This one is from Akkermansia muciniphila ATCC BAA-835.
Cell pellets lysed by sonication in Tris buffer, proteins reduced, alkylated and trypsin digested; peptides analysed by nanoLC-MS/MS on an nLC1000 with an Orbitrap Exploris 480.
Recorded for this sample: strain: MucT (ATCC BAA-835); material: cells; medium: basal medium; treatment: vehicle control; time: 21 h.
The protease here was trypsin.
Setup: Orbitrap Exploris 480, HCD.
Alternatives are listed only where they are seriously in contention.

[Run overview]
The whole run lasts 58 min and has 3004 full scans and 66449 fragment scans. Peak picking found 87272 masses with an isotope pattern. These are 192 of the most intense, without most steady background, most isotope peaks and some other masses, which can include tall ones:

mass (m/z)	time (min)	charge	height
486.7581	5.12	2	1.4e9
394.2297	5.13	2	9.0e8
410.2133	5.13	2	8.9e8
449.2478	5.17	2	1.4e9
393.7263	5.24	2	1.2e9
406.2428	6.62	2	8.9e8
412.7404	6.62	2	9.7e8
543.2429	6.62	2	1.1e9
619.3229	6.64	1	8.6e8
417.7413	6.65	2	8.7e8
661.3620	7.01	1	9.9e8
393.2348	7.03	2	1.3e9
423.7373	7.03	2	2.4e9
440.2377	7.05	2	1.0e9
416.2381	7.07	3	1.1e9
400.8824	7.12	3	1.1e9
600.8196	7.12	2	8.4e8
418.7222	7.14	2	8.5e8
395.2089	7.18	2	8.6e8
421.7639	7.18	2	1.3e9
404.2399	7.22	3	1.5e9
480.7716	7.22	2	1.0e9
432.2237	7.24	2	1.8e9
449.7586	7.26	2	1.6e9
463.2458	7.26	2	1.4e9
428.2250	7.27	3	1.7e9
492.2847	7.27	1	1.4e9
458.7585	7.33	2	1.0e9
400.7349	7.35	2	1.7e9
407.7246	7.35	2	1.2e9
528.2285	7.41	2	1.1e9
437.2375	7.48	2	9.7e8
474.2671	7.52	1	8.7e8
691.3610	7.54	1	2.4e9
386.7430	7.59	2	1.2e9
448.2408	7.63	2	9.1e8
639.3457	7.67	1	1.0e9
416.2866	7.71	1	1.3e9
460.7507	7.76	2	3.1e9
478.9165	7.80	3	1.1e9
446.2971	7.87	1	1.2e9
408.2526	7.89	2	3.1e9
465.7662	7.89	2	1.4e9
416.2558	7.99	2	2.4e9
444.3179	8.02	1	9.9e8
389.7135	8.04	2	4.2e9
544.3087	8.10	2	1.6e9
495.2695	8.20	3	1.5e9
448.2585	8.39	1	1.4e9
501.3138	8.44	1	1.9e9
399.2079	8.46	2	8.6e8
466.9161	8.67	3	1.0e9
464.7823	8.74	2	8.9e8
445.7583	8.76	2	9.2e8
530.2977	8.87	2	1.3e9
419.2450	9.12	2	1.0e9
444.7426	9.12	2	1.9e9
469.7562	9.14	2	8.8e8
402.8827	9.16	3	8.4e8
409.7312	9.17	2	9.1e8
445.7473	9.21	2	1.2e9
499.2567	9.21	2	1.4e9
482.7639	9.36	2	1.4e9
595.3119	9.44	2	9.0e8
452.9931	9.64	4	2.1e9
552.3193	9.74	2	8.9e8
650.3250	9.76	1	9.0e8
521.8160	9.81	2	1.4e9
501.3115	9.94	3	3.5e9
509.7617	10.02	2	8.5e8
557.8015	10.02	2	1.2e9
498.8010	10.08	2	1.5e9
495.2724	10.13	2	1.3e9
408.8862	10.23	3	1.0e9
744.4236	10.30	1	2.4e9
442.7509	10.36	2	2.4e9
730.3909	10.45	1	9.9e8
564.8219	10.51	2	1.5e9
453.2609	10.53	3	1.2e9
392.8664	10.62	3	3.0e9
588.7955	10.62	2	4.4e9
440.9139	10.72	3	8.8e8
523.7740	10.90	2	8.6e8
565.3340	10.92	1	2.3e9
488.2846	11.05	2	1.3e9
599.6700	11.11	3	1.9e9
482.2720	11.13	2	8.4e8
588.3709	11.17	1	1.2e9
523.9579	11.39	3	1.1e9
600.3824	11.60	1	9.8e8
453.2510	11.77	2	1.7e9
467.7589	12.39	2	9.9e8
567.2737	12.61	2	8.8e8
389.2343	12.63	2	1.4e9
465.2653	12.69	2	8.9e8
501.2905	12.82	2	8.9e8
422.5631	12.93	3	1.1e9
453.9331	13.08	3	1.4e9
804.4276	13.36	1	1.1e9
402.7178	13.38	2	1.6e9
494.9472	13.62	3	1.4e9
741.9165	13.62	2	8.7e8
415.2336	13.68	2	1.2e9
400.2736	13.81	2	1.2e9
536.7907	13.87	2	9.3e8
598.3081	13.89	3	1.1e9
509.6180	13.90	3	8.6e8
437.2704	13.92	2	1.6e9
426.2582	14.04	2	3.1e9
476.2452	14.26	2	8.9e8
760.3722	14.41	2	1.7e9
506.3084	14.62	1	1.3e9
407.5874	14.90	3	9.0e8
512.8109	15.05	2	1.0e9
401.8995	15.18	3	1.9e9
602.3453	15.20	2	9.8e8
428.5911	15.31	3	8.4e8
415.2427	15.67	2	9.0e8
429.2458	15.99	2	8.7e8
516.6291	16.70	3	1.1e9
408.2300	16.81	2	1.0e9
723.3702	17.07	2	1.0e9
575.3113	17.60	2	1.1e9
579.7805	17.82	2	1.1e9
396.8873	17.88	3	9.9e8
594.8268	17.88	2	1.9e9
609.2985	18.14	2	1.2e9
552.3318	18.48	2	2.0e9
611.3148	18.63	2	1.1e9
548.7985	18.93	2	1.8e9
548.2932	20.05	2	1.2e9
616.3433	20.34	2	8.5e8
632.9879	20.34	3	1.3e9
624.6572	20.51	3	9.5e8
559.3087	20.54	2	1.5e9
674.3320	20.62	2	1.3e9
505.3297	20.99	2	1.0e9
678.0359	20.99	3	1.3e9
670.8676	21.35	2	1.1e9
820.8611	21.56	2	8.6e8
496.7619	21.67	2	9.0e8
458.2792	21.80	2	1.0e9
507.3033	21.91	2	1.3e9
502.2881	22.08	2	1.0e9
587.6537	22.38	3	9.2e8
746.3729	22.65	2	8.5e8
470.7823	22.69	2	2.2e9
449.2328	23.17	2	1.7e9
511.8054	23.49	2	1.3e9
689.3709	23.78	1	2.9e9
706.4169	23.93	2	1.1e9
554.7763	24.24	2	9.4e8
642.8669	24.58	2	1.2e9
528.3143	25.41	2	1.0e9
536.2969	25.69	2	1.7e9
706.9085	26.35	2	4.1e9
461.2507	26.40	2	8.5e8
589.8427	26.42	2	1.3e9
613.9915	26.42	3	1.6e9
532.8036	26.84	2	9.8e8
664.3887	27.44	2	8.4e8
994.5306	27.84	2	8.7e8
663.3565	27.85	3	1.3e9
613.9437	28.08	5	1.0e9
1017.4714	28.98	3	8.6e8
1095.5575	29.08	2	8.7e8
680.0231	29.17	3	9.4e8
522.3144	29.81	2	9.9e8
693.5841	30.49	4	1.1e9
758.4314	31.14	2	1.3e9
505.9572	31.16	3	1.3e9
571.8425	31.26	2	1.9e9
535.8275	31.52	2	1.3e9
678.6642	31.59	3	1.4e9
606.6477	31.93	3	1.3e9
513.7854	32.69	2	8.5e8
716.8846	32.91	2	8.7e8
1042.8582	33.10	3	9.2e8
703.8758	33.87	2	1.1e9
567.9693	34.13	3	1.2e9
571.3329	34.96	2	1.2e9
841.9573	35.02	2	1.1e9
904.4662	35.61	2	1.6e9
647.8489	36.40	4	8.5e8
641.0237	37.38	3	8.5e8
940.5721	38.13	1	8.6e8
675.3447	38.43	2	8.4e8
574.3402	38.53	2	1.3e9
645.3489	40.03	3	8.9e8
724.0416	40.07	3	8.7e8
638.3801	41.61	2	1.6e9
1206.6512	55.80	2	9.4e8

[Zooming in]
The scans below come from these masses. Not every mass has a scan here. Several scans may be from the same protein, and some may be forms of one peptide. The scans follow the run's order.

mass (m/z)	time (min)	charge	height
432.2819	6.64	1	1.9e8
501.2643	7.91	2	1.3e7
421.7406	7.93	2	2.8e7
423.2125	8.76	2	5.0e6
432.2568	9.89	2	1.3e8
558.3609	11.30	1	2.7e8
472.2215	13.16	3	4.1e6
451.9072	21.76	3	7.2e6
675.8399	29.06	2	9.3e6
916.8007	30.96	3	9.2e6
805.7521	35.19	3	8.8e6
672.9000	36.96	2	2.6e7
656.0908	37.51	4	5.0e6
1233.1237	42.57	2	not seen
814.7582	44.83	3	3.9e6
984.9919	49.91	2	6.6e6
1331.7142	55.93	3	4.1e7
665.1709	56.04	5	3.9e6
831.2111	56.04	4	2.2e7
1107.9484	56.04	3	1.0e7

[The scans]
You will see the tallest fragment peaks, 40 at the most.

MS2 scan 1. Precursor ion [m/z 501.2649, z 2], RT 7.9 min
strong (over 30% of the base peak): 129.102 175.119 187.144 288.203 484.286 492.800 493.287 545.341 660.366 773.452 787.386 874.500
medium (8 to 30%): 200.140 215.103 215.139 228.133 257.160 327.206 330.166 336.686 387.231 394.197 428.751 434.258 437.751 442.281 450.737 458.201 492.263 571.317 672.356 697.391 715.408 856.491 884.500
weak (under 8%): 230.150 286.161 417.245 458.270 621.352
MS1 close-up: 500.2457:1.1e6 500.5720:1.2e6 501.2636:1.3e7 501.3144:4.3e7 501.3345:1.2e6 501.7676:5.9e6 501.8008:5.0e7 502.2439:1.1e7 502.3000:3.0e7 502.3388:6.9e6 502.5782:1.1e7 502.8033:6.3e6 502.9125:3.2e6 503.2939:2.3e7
Ions assigned: 175.119 -> y1, 434.258 -> y3, 571.317 -> y4, 286.161 -> y4++, 672.356 -> y5, 336.686 -> y5++, 787.386 -> y6, 394.197 -> y6++, 450.737 -> y7++, 215.139 -> b2, 330.166 -> b3, 187.144 -> a2, 492.263 -> precursor-H2O++
Interpretation: TLDTHMKR 0.99
From: Two component transcriptional regulator, winged helix family (Amuc_1110, B2UR51)
Looks chimeric with: KTLDKEIR/2 at m/z 501.80, with 230.150 -> b2, 288.203 -> y2, 417.245 -> y3, 545.341 -> y4, 660.366 -> y5, 773.452 -> y6, 874.500 -> y7

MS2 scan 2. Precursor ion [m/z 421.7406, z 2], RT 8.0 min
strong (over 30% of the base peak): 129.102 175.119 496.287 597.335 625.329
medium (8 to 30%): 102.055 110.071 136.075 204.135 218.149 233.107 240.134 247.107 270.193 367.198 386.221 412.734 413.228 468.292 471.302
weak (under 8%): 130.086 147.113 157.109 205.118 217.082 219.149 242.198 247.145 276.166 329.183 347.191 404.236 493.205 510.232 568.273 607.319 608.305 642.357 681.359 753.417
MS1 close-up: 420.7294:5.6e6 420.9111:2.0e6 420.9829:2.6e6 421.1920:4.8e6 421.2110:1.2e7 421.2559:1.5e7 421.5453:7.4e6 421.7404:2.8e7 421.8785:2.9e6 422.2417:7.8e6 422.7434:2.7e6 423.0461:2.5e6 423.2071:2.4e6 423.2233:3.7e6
Ions assigned: 218.149 -> y2, 347.191 -> y3, 270.193 -> b2, 496.287 -> b4, 625.329 -> b5, 753.417 -> b6, 329.183 -> y3-H2O, 240.134 -> b4-NH3++, 607.319 -> b5-H2O, 608.305 -> b5-NH3, 242.198 -> a2, 468.292 -> a4, 597.335 -> a5, 412.734 -> precursor-H2O++, 413.228 -> precursor-NH3++, 102.055 -> immonium E
Interpretation: RIPEEKA 0.98
From: Two component transcriptional regulator, winged helix family (Amuc_1110, B2UR51)

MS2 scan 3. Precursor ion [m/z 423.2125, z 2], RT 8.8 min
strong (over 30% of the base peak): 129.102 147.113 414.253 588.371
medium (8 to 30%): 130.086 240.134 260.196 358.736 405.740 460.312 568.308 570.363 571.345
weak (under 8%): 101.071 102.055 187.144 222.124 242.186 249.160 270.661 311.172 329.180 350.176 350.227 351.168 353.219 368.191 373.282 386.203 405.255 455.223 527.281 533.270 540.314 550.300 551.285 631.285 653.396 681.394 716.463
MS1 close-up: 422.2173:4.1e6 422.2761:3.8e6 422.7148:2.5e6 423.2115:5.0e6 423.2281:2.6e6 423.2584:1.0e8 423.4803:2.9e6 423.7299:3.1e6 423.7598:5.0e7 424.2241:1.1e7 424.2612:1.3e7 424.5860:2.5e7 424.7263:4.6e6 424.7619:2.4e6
Ions assigned: 147.113 -> y1, 631.285 -> y5, 129.102 -> y1-H2O, 130.086 -> y1-NH3, 187.144 -> a2
Interpretation: TLDTHMK 0.90
From: Two component transcriptional regulator, winged helix family (Amuc_1110, B2UR51)
Looks chimeric with: EKQSILK/2 at m/z 423.26, with 260.196 -> y2, 373.282 -> y3, 386.203 -> b3, 460.312 -> y4, 588.371 -> y5, 716.463 -> y6

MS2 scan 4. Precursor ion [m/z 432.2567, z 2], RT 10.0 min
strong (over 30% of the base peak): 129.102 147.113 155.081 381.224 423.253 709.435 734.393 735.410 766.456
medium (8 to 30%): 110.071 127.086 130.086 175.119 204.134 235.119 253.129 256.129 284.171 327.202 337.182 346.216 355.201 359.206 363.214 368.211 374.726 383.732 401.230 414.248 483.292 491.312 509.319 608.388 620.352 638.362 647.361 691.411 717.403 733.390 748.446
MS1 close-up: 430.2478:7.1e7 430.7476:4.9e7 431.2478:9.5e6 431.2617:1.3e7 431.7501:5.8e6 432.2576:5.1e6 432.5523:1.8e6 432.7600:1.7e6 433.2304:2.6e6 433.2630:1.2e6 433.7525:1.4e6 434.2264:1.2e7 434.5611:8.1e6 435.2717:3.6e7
Ions assigned: 147.113 -> y1, 284.171 -> y2, 381.224 -> y3, 509.319 -> y4, 608.388 -> y5, 709.435 -> y6, 766.456 -> y7, 383.732 -> y7++, 155.081 -> b2, 256.129 -> b3, 355.201 -> b4, 483.292 -> b5, 717.403 -> b7, 359.206 -> b7++, 129.102 -> y1-H2O, 130.086 -> y1-NH3, 363.214 -> y3-H2O, 491.312 -> y4-H2O, 346.216 -> y6-H2O++, 748.446 -> y7-H2O, 374.726 -> y7-H2O++, 127.086 -> a2, 327.202 -> a4, 423.253 -> precursor-H2O++, 235.119 -> internal PH, 110.071 -> immonium H
Interpretation: PGTVKPHK 0.90

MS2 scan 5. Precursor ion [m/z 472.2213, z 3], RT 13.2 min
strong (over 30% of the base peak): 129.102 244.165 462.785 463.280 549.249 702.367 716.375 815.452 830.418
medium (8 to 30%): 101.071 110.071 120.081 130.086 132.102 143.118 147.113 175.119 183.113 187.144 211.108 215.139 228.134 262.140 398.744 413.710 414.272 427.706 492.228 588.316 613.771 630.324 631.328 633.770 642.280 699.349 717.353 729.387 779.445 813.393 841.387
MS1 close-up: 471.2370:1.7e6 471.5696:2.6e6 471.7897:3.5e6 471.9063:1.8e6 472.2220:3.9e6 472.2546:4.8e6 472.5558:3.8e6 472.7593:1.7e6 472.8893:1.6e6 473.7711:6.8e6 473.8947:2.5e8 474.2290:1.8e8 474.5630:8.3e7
Ions assigned: 132.102 -> y1, 717.353 -> b5, 427.706 -> b6++, 492.228 -> b7++, 549.249 -> b8++, 613.771 -> b9++, 642.280 -> b10++, 633.770 -> b10-NH3++, 110.071 -> immonium H, 120.081 -> immonium F
Interpretation: FFREHHENEGL 0.99
From: phosphoglycolate phosphatase (Amuc_0718, B2UQ20)

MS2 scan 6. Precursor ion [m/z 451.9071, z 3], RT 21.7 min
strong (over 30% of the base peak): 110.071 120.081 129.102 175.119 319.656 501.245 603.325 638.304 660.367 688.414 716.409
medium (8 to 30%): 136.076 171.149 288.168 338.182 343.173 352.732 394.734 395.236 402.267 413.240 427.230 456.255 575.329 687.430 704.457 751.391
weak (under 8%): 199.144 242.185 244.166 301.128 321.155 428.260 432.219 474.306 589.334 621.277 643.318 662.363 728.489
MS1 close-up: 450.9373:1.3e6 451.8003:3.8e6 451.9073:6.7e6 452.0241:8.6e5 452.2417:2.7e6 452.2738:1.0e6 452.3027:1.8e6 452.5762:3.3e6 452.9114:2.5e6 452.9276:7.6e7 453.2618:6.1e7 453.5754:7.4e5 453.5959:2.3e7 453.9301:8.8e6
Ions assigned: 175.119 -> y1, 338.182 -> y2, 501.245 -> y3, 638.304 -> y4, 319.656 -> y4++, 751.391 -> y5, 343.173 -> b3, 456.255 -> b4, 603.325 -> b5, 716.409 -> b6, 321.155 -> y2-NH3, 621.277 -> y4-NH3, 428.260 -> a4, 575.329 -> a5, 688.414 -> a6, 301.128 -> internal HY, 110.071 -> immonium H, 120.081 -> immonium F, 136.076 -> immonium Y
Interpretation: GRELFIHYYR 0.99
From: phosphoglycolate phosphatase (Amuc_0718, B2UQ20)

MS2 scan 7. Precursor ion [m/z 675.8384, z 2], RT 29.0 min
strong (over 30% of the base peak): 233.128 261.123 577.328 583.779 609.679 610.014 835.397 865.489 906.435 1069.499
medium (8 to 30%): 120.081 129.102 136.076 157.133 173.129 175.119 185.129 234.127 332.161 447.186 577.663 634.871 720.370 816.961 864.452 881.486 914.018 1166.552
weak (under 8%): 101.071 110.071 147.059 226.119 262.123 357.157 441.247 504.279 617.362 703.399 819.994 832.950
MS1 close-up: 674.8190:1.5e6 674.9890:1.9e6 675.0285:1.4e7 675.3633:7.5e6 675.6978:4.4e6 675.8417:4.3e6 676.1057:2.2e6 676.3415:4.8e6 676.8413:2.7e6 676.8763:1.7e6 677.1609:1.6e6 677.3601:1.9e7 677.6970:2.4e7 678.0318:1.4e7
Ions assigned: 175.119 -> y1, 504.279 -> y4, 617.362 -> y5, 720.370 -> y6, 835.397 -> y7, 906.435 -> y8, 1069.499 -> y9, 1166.552 -> y10, 583.779 -> y10++, 185.129 -> b2, 157.133 -> a2, 233.128 -> internal PY-CO, 261.123 -> internal PY, 332.161 -> internal APY, 447.186 -> internal PYAD, 136.076 -> immonium Y
Interpretation: LAPYADCIETVR 0.99
From: Two component transcriptional regulator, winged helix family (Amuc_1110, B2UR51)

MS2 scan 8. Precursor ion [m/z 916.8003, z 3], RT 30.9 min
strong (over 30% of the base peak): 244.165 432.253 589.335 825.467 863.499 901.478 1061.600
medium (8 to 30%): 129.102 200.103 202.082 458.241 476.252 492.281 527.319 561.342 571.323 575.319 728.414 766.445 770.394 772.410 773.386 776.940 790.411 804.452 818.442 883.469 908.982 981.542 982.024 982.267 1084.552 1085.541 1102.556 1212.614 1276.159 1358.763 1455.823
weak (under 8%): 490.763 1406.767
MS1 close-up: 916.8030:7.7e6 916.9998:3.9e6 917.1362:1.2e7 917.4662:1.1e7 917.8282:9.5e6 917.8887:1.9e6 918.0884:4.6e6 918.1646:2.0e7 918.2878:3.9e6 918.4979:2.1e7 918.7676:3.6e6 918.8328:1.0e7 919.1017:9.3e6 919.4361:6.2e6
Ions assigned: 244.165 -> y2, 575.319 -> y5, 804.452 -> y7, 200.103 -> b2, 129.102 -> y1-H2O
Interpretation: AQAEDRIQGLELGADDYVTKPFSPK 0.60 or other 0.40
From: Two component transcriptional regulator, winged helix family (Amuc_1110, B2UR51), if the peptide is right

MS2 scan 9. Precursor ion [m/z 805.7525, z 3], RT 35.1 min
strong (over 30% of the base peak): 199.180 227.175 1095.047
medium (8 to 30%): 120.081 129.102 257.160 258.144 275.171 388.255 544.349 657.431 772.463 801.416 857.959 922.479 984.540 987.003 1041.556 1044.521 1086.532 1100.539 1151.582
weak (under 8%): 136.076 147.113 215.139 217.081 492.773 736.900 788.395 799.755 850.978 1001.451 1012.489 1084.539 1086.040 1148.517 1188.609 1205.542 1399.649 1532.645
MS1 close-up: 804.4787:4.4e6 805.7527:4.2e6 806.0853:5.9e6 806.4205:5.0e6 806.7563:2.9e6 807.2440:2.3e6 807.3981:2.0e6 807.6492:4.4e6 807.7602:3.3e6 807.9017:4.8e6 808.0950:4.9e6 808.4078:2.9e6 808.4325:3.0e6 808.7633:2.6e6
Ions assigned: 147.113 -> y1, 275.171 -> y2, 388.255 -> y3, 544.349 -> y5, 657.431 -> y6, 772.463 -> y7, 984.540 -> y9, 492.773 -> y9++, 1041.556 -> y10, 736.900 -> y13++, 801.416 -> y14++, 857.959 -> y15++, 922.479 -> y16++, 987.003 -> y17++, 1044.521 -> y18++, 1095.047 -> y19++, 1151.582 -> y20++, 227.175 -> b2, 129.102 -> y1-H2O, 257.160 -> y2-H2O, 258.144 -> y2-NH3, 1086.040 -> y19-H2O++, 1086.532 -> y19-NH3++, 199.180 -> a2, 799.755 -> precursor-H2O+++, 215.139 -> internal LT, 217.081 -> internal TD, 120.081 -> immonium F
Interpretation: ILTDEEIERQFGPDDLGVIQK 0.99
From: phosphoglycolate phosphatase (Amuc_0718, B2UQ20)

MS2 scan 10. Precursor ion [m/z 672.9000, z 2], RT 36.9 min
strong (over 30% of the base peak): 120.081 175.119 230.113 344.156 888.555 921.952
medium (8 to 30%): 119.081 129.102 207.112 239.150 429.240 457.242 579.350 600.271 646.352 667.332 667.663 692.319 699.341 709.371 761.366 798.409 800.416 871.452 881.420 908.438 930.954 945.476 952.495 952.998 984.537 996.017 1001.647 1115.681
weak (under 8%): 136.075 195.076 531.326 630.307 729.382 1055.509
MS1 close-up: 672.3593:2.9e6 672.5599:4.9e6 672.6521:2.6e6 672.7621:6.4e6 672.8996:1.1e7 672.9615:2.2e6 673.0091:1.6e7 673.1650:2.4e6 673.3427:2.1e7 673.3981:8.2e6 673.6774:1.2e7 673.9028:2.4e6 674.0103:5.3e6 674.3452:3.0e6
Ions assigned: 579.350 -> y5, 888.555 -> y8, 1001.647 -> y9, 1115.681 -> y10, 230.113 -> b2, 344.156 -> b3, 457.242 -> b4, 129.102 -> y1-H2O, 120.081 -> immonium F
Interpretation: TQNIPVIFLTAK 0.90
From: Two component transcriptional regulator, winged helix family (Amuc_1110, B2UR51)
Looks chimeric with: KDVTADVAALLAAQSPSVQKEFEQGKDVGSIR/5 at m/z 672.36, with 175.119 -> y1, 531.326 -> y5, 630.307 -> b6, 646.352 -> y6, 729.382 -> b7, 800.416 -> b8, 871.452 -> b9, 984.537 -> b10

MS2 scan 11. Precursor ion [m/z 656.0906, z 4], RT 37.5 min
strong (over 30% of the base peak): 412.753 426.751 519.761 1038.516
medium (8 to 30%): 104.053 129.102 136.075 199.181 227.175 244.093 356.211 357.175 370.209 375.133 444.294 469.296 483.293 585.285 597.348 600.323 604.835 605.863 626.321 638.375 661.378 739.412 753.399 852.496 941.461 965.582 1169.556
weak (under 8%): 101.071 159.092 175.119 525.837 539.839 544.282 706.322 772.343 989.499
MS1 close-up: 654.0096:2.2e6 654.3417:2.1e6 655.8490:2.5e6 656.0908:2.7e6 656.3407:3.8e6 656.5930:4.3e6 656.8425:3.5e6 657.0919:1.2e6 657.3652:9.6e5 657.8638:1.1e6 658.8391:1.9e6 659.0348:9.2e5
Ions assigned: 175.119 -> y1, 444.294 -> y4, 638.375 -> y6, 753.399 -> y7, 941.461 -> y9, 1038.516 -> y10, 519.761 -> y10++, 1169.556 -> y11, 585.285 -> y11++, 772.343 -> y14++, 626.321 -> b5, 739.412 -> b6, 370.209 -> b6++, 852.496 -> b7, 426.751 -> b7++, 965.582 -> b8, 483.293 -> b8++, 539.839 -> b9++, 597.348 -> b10++, 661.378 -> b11++, 706.322 -> y13-NH3++, 989.499 -> y18-H2O++, 199.181 -> internal LI-CO, 227.175 -> internal LI, 244.093 -> internal DQ, 357.175 -> internal LDQ, 375.133 -> internal DQM, 101.071 -> immonium Q, 104.053 -> immonium M
Interpretation: RDKPELILLDQMMPGMDGHGVLR 0.99
From: Two component transcriptional regulator, winged helix family (Amuc_1110, B2UR51)

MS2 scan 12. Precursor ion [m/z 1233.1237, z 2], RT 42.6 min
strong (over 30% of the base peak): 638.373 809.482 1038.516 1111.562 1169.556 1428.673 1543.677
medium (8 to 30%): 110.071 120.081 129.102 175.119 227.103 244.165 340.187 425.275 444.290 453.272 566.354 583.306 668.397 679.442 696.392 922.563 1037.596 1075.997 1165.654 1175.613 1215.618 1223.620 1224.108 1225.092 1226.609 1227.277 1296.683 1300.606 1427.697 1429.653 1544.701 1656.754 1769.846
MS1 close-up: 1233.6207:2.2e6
Compared with scan 11, the neutral mass is about 156.10 Da lighter. Recurring here: that scan's y1, y4, y6, y10 and y11. Shifted by that mass: scan 11's b6 to 583.306 (b5 here), b7 to 696.392 (b6 here), b8 to 809.482 (b7 here).
Ions assigned: 175.119 -> y1, 444.290 -> y4, 638.373 -> y6, 1038.516 -> y10, 1169.556 -> y11, 1300.606 -> y12, 1428.673 -> y13, 1543.677 -> y14, 1656.754 -> y15, 1769.846 -> y16, 1111.562 -> y20++, 1175.613 -> y21++, 583.306 -> b5, 696.392 -> b6, 809.482 -> b7, 922.563 -> b8, 1037.596 -> b9, 1165.654 -> b10, 1296.683 -> b11, 227.103 -> b2-NH3, 668.397 -> a6, 1224.108 -> precursor-H2O++, 340.187 -> internal PEL, 453.272 -> internal PELI, 566.354 -> internal PELIL, 679.442 -> internal PELILL, 110.071 -> immonium H
Interpretation: DKPELILLDQMMPGMDGHGVLR 0.99
From: Two component transcriptional regulator, winged helix family (Amuc_1110, B2UR51)

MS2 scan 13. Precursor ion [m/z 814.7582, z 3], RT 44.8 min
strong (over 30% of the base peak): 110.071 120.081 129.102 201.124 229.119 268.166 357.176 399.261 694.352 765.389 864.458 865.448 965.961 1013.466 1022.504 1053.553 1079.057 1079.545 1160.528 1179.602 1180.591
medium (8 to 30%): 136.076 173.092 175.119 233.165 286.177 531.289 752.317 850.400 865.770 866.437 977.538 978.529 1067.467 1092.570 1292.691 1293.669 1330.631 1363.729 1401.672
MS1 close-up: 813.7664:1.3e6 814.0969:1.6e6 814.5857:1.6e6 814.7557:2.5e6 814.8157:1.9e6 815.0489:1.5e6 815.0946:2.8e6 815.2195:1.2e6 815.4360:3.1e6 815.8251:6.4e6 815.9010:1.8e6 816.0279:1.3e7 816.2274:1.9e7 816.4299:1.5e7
Ions assigned: 175.119 -> y1, 531.289 -> y4, 694.352 -> y5, 765.389 -> y6, 864.458 -> y7, 977.538 -> y8, 1092.570 -> y9, 1179.602 -> y10, 1292.691 -> y11, 1363.729 -> y12, 965.961 -> y17++, 1022.504 -> y18++, 173.092 -> b2, 286.177 -> b3, 399.261 -> b4, 1079.545 -> b10, 268.166 -> b3-H2O, 201.124 -> internal IS, 110.071 -> immonium H, 136.076 -> immonium Y
Interpretation: ATILIAEDDHAISDLVAYNLER 0.99
From: Two component transcriptional regulator, winged helix family (Amuc_1110, B2UR51)
Looks chimeric with: DIAGLFYNTVEMEK/2 at m/z 815.40, with 229.119 -> b2, 357.176 -> b4, 850.400 -> y7, 1013.466 -> y8, 1160.528 -> y9, 1330.631 -> y11, 1401.672 -> y12

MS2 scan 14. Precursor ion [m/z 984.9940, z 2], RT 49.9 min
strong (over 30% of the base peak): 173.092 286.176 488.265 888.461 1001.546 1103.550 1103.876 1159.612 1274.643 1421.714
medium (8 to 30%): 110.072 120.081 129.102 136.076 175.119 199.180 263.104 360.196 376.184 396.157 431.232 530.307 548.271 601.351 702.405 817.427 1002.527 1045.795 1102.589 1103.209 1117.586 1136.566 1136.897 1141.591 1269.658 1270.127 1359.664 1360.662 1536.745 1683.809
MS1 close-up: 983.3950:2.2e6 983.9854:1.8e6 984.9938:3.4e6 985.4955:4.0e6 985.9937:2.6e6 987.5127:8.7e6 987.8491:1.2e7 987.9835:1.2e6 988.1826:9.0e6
Ions assigned: 175.119 -> y1, 488.265 -> y4, 601.351 -> y5, 702.405 -> y6, 817.427 -> y7, 888.461 -> y8, 1001.546 -> y9, 1102.589 -> y10, 1159.612 -> y11, 1274.643 -> y12, 1421.714 -> y13, 1536.745 -> y14, 1683.809 -> y15, 173.092 -> b2, 286.176 -> b3, 548.271 -> b5, 263.104 -> internal FD, 376.184 -> internal IFD, 120.081 -> immonium F
Interpretation: TAIFDFDGTLADTIPLCR 0.85 or TAIFDFDGTLADTLPLCR 0.10
From: phosphoglycolate phosphatase (Amuc_0718, B2UQ20)

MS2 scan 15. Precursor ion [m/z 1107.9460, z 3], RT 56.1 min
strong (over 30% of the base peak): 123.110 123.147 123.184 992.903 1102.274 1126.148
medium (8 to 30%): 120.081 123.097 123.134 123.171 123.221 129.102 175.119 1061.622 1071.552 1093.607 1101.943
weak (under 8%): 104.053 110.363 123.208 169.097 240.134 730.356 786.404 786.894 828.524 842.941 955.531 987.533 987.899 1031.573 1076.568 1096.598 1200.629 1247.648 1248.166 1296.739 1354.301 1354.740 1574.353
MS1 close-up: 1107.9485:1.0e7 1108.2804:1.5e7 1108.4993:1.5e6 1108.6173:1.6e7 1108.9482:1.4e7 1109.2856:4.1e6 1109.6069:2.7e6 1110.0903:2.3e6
Ions assigned: 175.119 -> y1, 828.524 -> y7, 1061.622 -> y20++, 1126.148 -> y21++, 1296.739 -> y24++, 992.903 -> y27+++, 730.356 -> b6, 1071.552 -> b9, 786.404 -> b13++, 842.941 -> b14++, 1247.648 -> b23++, 1574.353 -> b29++, 1101.943 -> precursor-H2O+++, 1102.274 -> precursor-NH3+++, 104.053 -> immonium M
Interpretation: MVDIRDILDENTRLPALVAASAEKLLGLER 0.60 or other 0.40
From: Phospholipid/glycerol acyltransferase (Amuc_0593, B2UPF3), if the peptide is right

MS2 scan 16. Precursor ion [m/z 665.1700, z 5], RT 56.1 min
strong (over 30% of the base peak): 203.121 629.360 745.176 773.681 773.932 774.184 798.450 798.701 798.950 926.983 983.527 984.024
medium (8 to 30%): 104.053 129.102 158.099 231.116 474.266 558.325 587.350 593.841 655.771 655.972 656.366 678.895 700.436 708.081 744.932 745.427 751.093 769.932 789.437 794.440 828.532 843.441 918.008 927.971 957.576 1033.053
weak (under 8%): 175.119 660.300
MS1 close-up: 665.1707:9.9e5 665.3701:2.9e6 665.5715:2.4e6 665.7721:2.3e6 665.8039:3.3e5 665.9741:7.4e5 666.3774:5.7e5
Ions assigned: 175.119 -> y1, 474.266 -> y4, 587.350 -> y5, 700.436 -> y6, 828.532 -> y7, 957.576 -> y8, 558.325 -> y10++, 593.841 -> y11++, 629.360 -> y12++, 678.895 -> y13++, 708.081 -> y20+++, 751.093 -> y21+++, 789.437 -> y22+++, 231.116 -> b2, 843.441 -> b7, 926.983 -> b16++, 983.527 -> b17++, 1033.053 -> b18++, 203.121 -> a2, 104.053 -> immonium M, 984.024 -> b17++ isotope
Interpretation: MVDIRDILDENTRLPALVAASAEKLLGLER 0.99
From: Phospholipid/glycerol acyltransferase (Amuc_0593, B2UPF3)

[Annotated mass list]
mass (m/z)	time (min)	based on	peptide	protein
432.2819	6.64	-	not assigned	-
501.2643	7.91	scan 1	TLDTHMKR	Two component transcriptional regulator, winged helix family (B2UR51)
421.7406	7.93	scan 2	RIPEEKA	Two component transcriptional regulator, winged helix family (B2UR51)
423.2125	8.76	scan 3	TLDTHMK	Two component transcriptional regulator, winged helix family (B2UR51)
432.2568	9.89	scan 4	PGTVKPHK	-
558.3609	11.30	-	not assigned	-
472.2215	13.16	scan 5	FFREHHENEGL	phosphoglycolate phosphatase (B2UQ20)
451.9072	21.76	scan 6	GRELFIHYYR	phosphoglycolate phosphatase (B2UQ20)
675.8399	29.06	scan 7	LAPYADCIETVR	Two component transcriptional regulator, winged helix family (B2UR51)
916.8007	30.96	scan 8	AQAEDRIQGLELGADDYVTKPFSPK (uncertain)	Two component transcriptional regulator, winged helix family (B2UR51), if the peptide is right
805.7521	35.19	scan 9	ILTDEEIERQFGPDDLGVIQK	phosphoglycolate phosphatase (B2UQ20)
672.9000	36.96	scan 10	TQNIPVIFLTAK	Two component transcriptional regulator, winged helix family (B2UR51)
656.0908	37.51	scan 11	RDKPELILLDQMMPGMDGHGVLR	Two component transcriptional regulator, winged helix family (B2UR51)
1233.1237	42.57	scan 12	DKPELILLDQMMPGMDGHGVLR	Two component transcriptional regulator, winged helix family (B2UR51)
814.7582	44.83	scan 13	ATILIAEDDHAISDLVAYNLER	Two component transcriptional regulator, winged helix family (B2UR51)
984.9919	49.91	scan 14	TAIFDFDGTLADTIPLCR	phosphoglycolate phosphatase (B2UQ20)
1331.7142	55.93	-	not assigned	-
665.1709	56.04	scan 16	MVDIRDILDENTRLPALVAASAEKLLGLER	Phospholipid/glycerol acyltransferase (B2UPF3)
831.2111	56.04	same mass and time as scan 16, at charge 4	MVDIRDILDENTRLPALVAASAEKLLGLER	Phospholipid/glycerol acyltransferase (B2UPF3)
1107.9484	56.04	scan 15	MVDIRDILDENTRLPALVAASAEKLLGLER (uncertain)	Phospholipid/glycerol acyltransferase (B2UPF3), if the peptide is right

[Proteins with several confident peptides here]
- Scans 1, 2, 3, 7, 10, 11, 12 and 13: 8 peptides of Two component transcriptional regulator, winged helix family (Amuc_1110, B2UR51). These scans cover residues 2-23, 43-65, 73-84, 193-200, 205-216 and 228-234 of its 234 residues. Scan 8 may belong here too.
- Scans 5, 6, 9 and 14: 4 peptides of phosphoglycolate phosphatase (Amuc_0718, B2UQ20). These scans cover residues 4-21, 35-55, 67-76 and 211-221 of its 221 residues.